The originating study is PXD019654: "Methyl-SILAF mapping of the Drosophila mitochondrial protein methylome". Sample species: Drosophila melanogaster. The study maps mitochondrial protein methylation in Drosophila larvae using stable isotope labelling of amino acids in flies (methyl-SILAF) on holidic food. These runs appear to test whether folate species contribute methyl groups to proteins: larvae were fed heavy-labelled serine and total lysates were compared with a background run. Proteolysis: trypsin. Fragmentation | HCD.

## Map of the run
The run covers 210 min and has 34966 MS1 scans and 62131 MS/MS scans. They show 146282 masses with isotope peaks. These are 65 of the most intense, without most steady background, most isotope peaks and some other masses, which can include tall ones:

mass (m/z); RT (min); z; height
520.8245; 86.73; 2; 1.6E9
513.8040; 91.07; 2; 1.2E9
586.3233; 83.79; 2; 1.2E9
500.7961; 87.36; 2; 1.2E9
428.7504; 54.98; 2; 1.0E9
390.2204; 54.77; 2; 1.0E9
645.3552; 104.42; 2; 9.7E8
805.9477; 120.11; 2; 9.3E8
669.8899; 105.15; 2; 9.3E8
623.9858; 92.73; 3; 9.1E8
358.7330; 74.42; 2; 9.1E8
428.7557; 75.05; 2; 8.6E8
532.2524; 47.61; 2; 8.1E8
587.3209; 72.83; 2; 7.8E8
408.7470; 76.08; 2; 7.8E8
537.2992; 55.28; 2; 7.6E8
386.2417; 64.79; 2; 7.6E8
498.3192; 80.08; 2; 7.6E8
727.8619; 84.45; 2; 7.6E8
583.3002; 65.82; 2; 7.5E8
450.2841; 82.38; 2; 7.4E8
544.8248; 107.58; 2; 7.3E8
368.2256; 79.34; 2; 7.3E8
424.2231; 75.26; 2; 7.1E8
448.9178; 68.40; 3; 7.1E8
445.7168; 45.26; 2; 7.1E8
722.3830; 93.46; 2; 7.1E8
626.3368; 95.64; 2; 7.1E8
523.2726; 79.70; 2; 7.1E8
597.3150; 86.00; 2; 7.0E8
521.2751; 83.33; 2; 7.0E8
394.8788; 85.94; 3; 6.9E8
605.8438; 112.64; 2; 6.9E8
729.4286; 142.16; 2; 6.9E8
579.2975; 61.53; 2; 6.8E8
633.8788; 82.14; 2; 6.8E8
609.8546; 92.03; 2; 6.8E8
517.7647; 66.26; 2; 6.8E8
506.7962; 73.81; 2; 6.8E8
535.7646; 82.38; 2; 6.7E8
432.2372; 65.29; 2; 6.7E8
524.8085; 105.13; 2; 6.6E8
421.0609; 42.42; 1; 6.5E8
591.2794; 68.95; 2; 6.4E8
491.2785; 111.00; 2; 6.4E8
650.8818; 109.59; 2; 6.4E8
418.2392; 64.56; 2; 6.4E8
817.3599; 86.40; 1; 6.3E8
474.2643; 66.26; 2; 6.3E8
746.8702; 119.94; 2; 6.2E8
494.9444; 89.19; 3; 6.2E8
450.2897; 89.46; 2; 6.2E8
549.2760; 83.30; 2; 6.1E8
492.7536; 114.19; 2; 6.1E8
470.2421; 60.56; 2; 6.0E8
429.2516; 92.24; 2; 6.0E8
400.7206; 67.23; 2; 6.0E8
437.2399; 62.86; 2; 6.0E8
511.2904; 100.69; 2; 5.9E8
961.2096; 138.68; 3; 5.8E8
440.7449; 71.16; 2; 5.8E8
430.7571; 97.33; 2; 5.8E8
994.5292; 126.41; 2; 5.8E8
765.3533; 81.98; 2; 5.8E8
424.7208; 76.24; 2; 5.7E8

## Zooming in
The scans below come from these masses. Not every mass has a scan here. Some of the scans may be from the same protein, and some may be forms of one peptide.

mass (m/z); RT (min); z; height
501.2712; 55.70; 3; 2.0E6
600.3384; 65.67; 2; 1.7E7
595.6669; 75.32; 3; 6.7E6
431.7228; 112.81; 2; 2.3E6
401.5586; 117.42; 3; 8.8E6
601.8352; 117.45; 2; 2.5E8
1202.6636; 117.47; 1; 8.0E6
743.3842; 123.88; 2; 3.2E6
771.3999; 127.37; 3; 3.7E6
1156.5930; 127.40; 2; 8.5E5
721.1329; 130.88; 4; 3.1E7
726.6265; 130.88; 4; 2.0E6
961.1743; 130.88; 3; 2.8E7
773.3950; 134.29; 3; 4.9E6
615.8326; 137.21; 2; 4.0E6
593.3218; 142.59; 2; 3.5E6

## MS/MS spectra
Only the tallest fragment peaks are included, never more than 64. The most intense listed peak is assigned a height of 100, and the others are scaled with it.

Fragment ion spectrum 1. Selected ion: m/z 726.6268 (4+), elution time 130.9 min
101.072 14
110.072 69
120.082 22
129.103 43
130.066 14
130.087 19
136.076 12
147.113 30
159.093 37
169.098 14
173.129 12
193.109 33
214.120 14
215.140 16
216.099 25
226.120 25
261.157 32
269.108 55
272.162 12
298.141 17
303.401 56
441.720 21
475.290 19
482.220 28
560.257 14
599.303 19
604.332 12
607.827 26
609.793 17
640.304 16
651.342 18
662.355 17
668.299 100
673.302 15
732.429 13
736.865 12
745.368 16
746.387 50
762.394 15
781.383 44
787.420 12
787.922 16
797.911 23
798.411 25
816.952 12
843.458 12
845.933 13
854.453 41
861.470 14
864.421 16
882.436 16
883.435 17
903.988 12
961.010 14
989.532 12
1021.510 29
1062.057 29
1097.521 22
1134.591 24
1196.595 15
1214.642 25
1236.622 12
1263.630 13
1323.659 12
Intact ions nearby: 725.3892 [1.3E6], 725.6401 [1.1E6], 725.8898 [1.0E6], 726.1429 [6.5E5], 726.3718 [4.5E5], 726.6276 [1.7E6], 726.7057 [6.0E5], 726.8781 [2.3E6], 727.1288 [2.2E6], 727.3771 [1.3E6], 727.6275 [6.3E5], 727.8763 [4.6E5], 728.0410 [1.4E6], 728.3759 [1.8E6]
Sequence: unassigned

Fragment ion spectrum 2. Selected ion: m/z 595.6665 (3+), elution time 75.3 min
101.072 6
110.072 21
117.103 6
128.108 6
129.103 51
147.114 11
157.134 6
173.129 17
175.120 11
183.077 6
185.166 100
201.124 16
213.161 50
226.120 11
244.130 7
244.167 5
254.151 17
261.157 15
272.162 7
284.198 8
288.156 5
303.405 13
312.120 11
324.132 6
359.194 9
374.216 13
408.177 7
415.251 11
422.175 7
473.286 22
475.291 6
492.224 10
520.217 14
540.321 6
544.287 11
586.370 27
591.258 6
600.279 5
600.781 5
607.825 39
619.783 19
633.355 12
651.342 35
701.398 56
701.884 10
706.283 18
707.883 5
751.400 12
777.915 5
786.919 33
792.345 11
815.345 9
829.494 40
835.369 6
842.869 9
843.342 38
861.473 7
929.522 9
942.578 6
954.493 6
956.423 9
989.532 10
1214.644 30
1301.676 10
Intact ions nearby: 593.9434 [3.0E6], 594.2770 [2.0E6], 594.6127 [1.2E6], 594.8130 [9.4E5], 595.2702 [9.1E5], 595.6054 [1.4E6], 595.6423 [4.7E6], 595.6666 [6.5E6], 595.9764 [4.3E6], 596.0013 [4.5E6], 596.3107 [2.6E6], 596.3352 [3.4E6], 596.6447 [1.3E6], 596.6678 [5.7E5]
Sequence: VLASISPQQEKETLNK
P(correct): 99%
From: ATP synthase subunit b, mitochondrial (ATPsynB, Q94516)
Matched peaks: 101.072 = imm Q; 129.103 = y1-H2O; 147.114 = y1; 185.166 = a2; 213.161 = b2; 244.130 = y2-NH3; 254.151 = int(LAS-H2O); 261.157 = y2; 272.162 = int(LAS); 284.198 = b3; 288.156 = int(SIS); 359.194 = int(KET); 475.291 = y4; 607.825 = y10 2+; 651.342 = y11 2+; 707.883 = y12 2+; 751.400 = y13 2+; 777.915 = y14-H2O 2+; 786.919 = y14 2+; 861.473 = y7; 989.532 = y8; 1214.644 = y10; 1301.676 = y11

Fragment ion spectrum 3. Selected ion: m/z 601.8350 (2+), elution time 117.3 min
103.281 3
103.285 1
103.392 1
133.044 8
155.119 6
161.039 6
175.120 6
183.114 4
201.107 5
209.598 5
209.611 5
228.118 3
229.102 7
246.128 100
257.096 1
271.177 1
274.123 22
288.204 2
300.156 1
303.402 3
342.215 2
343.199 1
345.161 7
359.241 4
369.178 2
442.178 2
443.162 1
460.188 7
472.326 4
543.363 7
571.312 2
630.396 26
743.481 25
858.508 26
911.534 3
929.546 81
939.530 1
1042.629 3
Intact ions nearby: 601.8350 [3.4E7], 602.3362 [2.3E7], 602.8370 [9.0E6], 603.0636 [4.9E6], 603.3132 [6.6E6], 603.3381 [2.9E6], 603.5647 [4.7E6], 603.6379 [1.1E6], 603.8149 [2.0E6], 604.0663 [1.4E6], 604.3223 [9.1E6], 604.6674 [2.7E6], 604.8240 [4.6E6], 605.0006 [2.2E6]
Sequence: C(cam)IADLSALALR
P(correct): 99%
From: ATP synthase subunit b, mitochondrial (ATPsynB, Q94516)
Matched peaks: 133.044 = a1; 175.120 = y1; 246.128 = a2; 271.177 = y2-NH3; 274.123 = b2; 288.204 = y2; 300.156 = int(IAD); 342.215 = y3-NH3; 343.199 = int(SALA); 345.161 = b3; 359.241 = y3; 442.178 = b4-H2O; 460.188 = b4; 472.326 = y4; 543.363 = y5; 630.396 = y6; 743.481 = y7; 858.508 = y8; 911.534 = y9-H2O; 929.546 = y9; 1042.629 = y10

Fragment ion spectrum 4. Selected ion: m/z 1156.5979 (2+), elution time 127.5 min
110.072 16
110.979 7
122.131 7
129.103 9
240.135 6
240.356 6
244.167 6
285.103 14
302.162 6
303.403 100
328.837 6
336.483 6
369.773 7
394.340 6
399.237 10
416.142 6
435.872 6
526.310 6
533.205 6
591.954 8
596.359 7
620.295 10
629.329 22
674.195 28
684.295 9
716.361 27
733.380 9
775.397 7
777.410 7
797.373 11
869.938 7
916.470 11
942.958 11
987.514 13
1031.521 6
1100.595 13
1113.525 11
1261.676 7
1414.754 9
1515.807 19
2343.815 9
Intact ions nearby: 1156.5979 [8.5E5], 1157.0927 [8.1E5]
Sequence: HM(ox)VNWITTNVLASISPQQEK
P(correct): 99%
From: ATP synthase subunit b, mitochondrial (ATPsynB, Q94516)
Matched peaks: 110.072 = imm H; 129.103 = y1-H2O; 285.103 = b2; 620.295 = b5-CH4SO; 629.329 = y5; 684.295 = b5; 716.361 = y6; 733.380 = b6-CH4SO; 797.373 = b6; 916.470 = y8; 987.514 = y9; 1100.595 = y10; 1113.525 = b9; 1261.676 = b11-CH4SO; 1414.754 = y13; 1515.807 = y14

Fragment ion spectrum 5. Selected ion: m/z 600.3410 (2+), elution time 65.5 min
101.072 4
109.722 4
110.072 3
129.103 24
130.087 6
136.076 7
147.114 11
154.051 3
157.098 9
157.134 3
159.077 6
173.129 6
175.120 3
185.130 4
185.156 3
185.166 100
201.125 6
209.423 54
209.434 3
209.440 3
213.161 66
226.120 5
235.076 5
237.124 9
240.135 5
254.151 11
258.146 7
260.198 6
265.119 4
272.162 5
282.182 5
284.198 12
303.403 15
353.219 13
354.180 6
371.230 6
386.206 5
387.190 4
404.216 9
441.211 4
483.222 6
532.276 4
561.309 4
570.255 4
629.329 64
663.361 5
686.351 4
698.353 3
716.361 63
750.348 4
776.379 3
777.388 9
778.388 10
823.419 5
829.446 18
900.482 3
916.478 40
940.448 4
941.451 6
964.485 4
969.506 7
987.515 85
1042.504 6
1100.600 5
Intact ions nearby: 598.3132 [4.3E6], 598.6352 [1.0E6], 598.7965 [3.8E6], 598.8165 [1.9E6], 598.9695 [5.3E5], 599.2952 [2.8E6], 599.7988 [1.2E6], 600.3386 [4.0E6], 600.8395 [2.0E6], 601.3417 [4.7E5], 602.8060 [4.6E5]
Against scan 2, the neutral mass is about 585.31 Da lighter. Recurring here: that scan's b2, b3 and y1. Shifted by that mass: scan 2's y8 to 404.216 (y3 here), y10 to 629.329 (y5 here), y11 to 716.361 (y6 here).
Sequence: VLASISPQQEK
P(correct): 99%
From: ATP synthase subunit b, mitochondrial (ATPsynB, Q94516)
Matched peaks: 101.072 = imm Q; 129.103 = y1-H2O; 130.087 = y1-NH3; 147.114 = y1; 157.134 = int(LA-CO); 159.077 = int(AS); 173.129 = int(SI-CO); 185.130 = int(LA); 185.166 = a2; 201.125 = int(SI); 213.161 = b2; 226.120 = int(PQ); 254.151 = int(LAS-H2O); 258.146 = y2-H2O; 272.162 = int(LAS); 284.198 = b3; 353.219 = b4-H2O; 354.180 = int(PQQ); 371.230 = b4; 386.206 = y3-H2O; 387.190 = y3-NH3; 404.216 = y3; 441.211 = int(SPQQ); 483.222 = int(PQQE); 532.276 = y4; 629.329 = y5; 698.353 = y6-H2O; 716.361 = y6; 829.446 = y7; 916.478 = y8; 969.506 = y9-H2O; 987.515 = y9; 1100.600 = y10

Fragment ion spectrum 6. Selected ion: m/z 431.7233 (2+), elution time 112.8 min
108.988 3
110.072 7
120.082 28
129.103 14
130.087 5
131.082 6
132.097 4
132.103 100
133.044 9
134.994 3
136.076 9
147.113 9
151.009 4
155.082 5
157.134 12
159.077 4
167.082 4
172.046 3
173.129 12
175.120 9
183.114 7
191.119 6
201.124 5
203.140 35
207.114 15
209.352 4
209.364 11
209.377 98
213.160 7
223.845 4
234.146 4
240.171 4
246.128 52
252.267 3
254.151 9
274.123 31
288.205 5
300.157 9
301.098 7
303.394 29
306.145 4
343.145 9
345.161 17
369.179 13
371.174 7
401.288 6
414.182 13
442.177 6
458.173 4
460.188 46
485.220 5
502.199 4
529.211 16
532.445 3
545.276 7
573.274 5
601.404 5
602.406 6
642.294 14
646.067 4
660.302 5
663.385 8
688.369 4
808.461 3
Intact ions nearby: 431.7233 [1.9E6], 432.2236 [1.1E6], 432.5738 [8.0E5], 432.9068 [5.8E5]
Compared with scan 3, the neutral mass is about 340.22 Da lighter. Recurring here: scan 3's b2, b3 and b4. Shifted by that mass: that scan's y4 to 132.103 (y1 here), y5 to 203.140 (y2 here).
Sequence: C(cam)IADLSAL
P(correct): 99%
From: ATP synthase subunit b, mitochondrial (ATPsynB, Q94516)
Matched peaks: 132.103 = y1; 133.044 = a1; 203.140 = y2; 246.128 = a2; 274.123 = b2; 300.157 = int(IAD); 345.161 = b3; 442.177 = b4-H2O; 460.188 = b4; 545.276 = a5; 573.274 = b5; 642.294 = b6-H2O; 660.302 = b6

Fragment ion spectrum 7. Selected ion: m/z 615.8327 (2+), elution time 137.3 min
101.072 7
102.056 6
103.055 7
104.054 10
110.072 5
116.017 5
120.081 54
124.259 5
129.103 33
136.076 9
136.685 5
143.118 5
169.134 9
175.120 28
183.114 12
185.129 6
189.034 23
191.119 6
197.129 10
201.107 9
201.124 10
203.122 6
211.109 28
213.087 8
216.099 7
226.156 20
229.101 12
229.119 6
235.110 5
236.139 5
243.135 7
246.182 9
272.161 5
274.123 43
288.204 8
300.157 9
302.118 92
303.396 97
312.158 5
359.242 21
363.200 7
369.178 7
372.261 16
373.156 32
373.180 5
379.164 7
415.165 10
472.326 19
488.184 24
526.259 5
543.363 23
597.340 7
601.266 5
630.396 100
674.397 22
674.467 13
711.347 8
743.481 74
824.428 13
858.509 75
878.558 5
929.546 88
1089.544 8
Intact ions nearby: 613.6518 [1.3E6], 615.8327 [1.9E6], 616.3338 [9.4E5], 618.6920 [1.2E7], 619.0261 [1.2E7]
Relative to scan 3, the neutral mass is about 28.00 Da heavier. The peaks in common include that scan's y2, y3, y4, y5, y6, y7, y8 and y9. Moved by the same mass: scan 3's b2 to 302.118, b3 to 373.156, b4 to 488.184.
Sequence: (fo)-C(cam)IADLSALALR
P(correct): 90%
From: ATP synthase subunit b, mitochondrial (ATPsynB, Q94516)
Matched peaks: 175.120 = y1; 183.114 = int(LS-H2O); 185.129 = int(IA); 189.034 = b1; 201.124 = int(LS); 229.119 = int(DL); 272.161 = int(LSA); 274.123 = a2; 288.204 = y2; 300.157 = int(IAD); 302.118 = b2; 359.242 = y3; 373.156 = b3; 472.326 = y4; 488.184 = b4; 543.363 = y5; 601.266 = b5; 630.396 = y6; 743.481 = y7; 858.509 = y8; 929.546 = y9

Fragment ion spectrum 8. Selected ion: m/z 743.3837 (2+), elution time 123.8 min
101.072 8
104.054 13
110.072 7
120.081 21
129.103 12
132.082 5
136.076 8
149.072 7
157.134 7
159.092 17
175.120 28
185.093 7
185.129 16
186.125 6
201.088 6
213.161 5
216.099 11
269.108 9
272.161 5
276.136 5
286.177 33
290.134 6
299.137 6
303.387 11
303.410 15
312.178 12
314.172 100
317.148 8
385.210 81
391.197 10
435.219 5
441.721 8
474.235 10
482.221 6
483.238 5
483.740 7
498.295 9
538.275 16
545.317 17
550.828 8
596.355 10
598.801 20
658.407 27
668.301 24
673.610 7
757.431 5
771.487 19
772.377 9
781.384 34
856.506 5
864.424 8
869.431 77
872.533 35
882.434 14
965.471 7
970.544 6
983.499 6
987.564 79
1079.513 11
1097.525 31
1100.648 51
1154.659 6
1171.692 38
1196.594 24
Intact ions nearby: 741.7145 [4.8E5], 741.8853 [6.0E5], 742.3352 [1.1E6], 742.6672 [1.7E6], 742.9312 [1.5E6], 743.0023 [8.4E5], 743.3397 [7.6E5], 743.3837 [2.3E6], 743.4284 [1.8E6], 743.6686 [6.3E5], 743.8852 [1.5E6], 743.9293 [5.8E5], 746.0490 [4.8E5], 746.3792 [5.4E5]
Sequence: HMVNWITTNVLAS
P(correct): 99%
From: ATP synthase subunit b, mitochondrial (ATPsynB, Q94516)
Matched peaks: 104.054 = imm M; 110.072 = imm H; 159.092 = imm W; 269.108 = b2; 272.161 = y3-H2O; 299.137 = int(TTN-H2O); 317.148 = int(TTN); 391.197 = b6 2+; 441.721 = b7 2+; 482.221 = b4; 483.238 = b8-H2O 2+; 598.801 = b10 2+; 668.301 = b5; 781.384 = b6; 864.424 = b7-H2O; 882.434 = b7; 965.471 = b8-H2O; 1079.513 = b9-H2O; 1097.525 = b9; 1196.594 = b10

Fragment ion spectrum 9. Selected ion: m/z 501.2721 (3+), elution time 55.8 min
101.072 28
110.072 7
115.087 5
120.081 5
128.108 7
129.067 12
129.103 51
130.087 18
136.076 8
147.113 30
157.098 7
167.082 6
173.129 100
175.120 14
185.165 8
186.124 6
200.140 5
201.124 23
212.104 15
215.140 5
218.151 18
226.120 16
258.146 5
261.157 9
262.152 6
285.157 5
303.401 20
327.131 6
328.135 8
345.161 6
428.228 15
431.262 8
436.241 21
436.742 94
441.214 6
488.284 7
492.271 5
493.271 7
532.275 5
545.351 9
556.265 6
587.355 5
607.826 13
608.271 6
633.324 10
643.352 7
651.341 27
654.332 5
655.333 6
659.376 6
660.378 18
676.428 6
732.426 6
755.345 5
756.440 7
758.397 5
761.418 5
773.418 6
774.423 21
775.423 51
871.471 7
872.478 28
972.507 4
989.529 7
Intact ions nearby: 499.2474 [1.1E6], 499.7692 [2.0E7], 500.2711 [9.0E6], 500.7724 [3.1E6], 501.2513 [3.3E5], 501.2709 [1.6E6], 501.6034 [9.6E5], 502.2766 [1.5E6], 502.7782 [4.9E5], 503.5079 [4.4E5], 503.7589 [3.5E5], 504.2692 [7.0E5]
Compared with scan 2, this peptide measures about 283.18 Da lighter. Shared peaks include that scan's y1, y2, y8, y10 2+ and y11 2+.
Sequence: SISPQQEKETLNK
P(correct): 99%
From: ATP synthase subunit b, mitochondrial (ATPsynB, Q94516)
Matched peaks: 101.072 = imm Q; 129.103 = y1-H2O; 130.087 = y1-NH3; 147.113 = y1; 173.129 = a2; 201.124 = b2; 261.157 = y2; 441.214 = int(SPQQ); 556.265 = b10-NH3 2+; 607.826 = y10 2+; 651.341 = y11 2+; 732.426 = y6; 972.507 = y8-NH3; 989.529 = y8

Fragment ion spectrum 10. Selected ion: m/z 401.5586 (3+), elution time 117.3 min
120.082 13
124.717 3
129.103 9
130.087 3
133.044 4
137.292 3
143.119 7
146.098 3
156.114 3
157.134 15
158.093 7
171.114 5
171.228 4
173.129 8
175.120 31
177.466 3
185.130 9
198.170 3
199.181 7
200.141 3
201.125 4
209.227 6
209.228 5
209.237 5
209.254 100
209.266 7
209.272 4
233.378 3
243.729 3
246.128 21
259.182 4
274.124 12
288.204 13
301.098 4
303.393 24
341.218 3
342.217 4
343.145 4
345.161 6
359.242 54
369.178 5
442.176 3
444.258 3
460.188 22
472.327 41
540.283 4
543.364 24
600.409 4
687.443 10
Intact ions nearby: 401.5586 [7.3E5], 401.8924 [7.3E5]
Same neutral mass as scan 3, at another charge and at about the same time. Shared peaks include scan 3's b2, b3, b4, y1, y2, y3, y4 and y5.
Sequence: C(cam)IADLSALALR
P(correct): 99%
From: ATP synthase subunit b, mitochondrial (ATPsynB, Q94516)
Matched peaks: 133.044 = a1; 157.134 = int(IA-CO); 158.093 = y1-NH3; 173.129 = int(LS-CO); 175.120 = y1; 185.130 = int(IA); 201.125 = int(LS); 246.128 = a2; 274.124 = b2; 288.204 = y2; 342.217 = y3-NH3; 345.161 = b3; 359.242 = y3; 442.176 = b4-H2O; 460.188 = b4; 472.327 = y4; 543.364 = y5

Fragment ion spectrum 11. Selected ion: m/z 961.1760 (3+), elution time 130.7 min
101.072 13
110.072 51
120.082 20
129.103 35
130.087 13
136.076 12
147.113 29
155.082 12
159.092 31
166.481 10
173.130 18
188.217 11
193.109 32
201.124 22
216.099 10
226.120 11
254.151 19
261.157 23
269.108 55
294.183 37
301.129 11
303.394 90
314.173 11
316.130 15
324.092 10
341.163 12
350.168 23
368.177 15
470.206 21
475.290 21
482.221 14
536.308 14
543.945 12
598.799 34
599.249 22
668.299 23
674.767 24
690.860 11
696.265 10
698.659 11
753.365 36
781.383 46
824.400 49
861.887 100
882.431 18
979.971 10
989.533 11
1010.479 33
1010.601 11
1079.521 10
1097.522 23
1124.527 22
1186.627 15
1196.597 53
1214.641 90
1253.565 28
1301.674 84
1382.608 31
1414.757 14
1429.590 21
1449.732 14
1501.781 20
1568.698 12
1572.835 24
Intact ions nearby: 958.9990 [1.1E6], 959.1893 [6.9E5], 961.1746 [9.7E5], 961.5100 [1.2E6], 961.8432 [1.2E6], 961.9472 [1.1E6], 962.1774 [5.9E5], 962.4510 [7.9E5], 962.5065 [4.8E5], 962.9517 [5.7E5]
Against scan 2, the neutral mass is about 1096.53 Da heavier. Shared peaks include scan 2's y1, y2, y4, y8, y10 and y11.
Sequence: HMVNWITTNVLASISPQQEKETLNK
P(correct): 99%
From: ATP synthase subunit b, mitochondrial (ATPsynB, Q94516)
Matched peaks: 101.072 = imm Q; 110.072 = imm H; 129.103 = y1-H2O; 130.087 = y1-NH3; 147.113 = y1; 159.092 = imm W; 216.099 = int(TN); 226.120 = int(PQ); 261.157 = y2; 269.108 = b2; 301.129 = int(NW); 350.168 = b3-H2O; 368.177 = b3; 475.290 = y4; 482.221 = b4; 598.799 = b10 2+; 668.299 = b5; 690.860 = b12 2+; 781.383 = b6; 882.431 = b7; 989.533 = y8; 1079.521 = b9-H2O; 1097.522 = b9; 1196.597 = b10; 1214.641 = y10; 1301.674 = y11; 1414.757 = y12; 1449.732 = b13-H2O; 1501.781 = y13; 1572.835 = y14
Looks chimeric with: VTPGWEENWAGC(cam)LEFK (2+), giving 201.124 = b2; 294.183 = y2; 536.308 = y4; 753.365 = y6; 824.400 = y7; 1010.479 = y8; 1124.527 = y9; 1253.565 = y10; 1382.608 = y11; 1568.698 = y12

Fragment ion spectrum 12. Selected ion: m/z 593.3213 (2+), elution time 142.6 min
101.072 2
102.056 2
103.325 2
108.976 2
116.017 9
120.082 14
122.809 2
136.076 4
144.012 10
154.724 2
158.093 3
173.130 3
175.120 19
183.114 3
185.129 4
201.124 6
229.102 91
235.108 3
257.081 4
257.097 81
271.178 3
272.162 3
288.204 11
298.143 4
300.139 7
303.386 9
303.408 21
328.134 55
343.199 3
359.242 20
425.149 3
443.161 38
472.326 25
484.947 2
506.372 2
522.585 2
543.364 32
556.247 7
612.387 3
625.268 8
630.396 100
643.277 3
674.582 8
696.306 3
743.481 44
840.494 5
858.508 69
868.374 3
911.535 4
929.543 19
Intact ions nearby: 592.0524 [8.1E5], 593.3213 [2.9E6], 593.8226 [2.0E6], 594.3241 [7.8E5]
Against scan 10, this peptide measures about 17.03 Da lighter. Shared peaks include scan 10's y1, y2, y3, y4 and y5. Shifted by that mass: scan 10's b2 to 257.097, b3 to 328.134, b4 to 443.161.
Sequence: C(pyrocam)IADLSALALR
P(correct): 75%
From: ATP synthase subunit b, mitochondrial (ATPsynB, Q94516), if the peptide is right
Matched peaks: 116.017 = a1; 158.093 = y1-NH3; 173.130 = int(LS-CO); 175.120 = y1; 183.114 = int(LS-H2O); 185.129 = int(IA); 201.124 = int(LS); 229.102 = a2; 257.097 = b2; 271.178 = y2-NH3; 272.162 = int(LSA); 288.204 = y2; 300.139 = a3; 328.134 = b3; 343.199 = int(SALA); 359.242 = y3; 425.149 = b4-H2O; 443.161 = b4; 472.326 = y4; 543.364 = y5; 556.247 = b5; 612.387 = y6-H2O; 625.268 = b6-H2O; 630.396 = y6; 643.277 = b6; 696.306 = b7-H2O; 743.481 = y7; 840.494 = y8-H2O; 858.508 = y8; 911.535 = y9-H2O; 929.543 = y9

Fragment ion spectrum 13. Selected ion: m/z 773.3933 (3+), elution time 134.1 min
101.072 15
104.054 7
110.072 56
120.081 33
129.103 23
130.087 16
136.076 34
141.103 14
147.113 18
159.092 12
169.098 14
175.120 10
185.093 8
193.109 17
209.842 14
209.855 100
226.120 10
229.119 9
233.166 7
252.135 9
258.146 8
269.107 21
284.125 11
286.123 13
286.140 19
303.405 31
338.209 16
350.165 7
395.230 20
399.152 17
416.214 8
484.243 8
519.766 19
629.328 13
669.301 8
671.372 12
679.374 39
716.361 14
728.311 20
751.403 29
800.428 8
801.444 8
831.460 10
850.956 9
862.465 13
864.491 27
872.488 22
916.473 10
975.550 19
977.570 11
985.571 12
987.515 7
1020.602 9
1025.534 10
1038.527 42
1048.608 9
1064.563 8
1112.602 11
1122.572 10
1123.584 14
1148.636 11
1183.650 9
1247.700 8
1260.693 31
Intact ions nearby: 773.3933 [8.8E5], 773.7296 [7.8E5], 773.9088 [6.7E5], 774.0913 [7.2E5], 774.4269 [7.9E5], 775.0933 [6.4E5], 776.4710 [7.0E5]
Sequence: no reliable match

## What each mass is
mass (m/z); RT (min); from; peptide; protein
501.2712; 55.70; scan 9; SISPQQEKETLNK; ATPsynB
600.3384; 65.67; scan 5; VLASISPQQEK; ATPsynB
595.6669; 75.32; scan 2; VLASISPQQEKETLNK; ATPsynB
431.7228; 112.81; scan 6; C(cam)IADLSAL; ATPsynB
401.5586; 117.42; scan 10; C(cam)IADLSALALR; ATPsynB
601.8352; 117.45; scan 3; C(cam)IADLSALALR; ATPsynB
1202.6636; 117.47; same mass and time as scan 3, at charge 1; C(cam)IADLSALALR; ATPsynB
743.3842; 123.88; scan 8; HMVNWITTNVLAS; ATPsynB
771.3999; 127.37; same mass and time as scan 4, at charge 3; HM(ox)VNWITTNVLASISPQQEK; ATPsynB
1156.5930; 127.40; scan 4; HM(ox)VNWITTNVLASISPQQEK; ATPsynB
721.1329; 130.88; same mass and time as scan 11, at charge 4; HMVNWITTNVLASISPQQEKETLNK; ATPsynB
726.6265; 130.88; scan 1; unassigned; -
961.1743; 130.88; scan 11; HMVNWITTNVLASISPQQEKETLNK; ATPsynB
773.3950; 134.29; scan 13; unassigned; -
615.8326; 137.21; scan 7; (fo)-C(cam)IADLSALALR; ATPsynB
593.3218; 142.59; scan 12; C(pyrocam)IADLSALALR (uncertain); ATPsynB, if the peptide is right

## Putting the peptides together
- Scans 2, 3, 4, 5, 6, 7, 8, 9, 10 and 11: 8 peptides of ATP synthase subunit b, mitochondrial (ATPsynB, Q94516). These scans cover residues 204-239 of its 243 residues. Scan 12 may belong here too.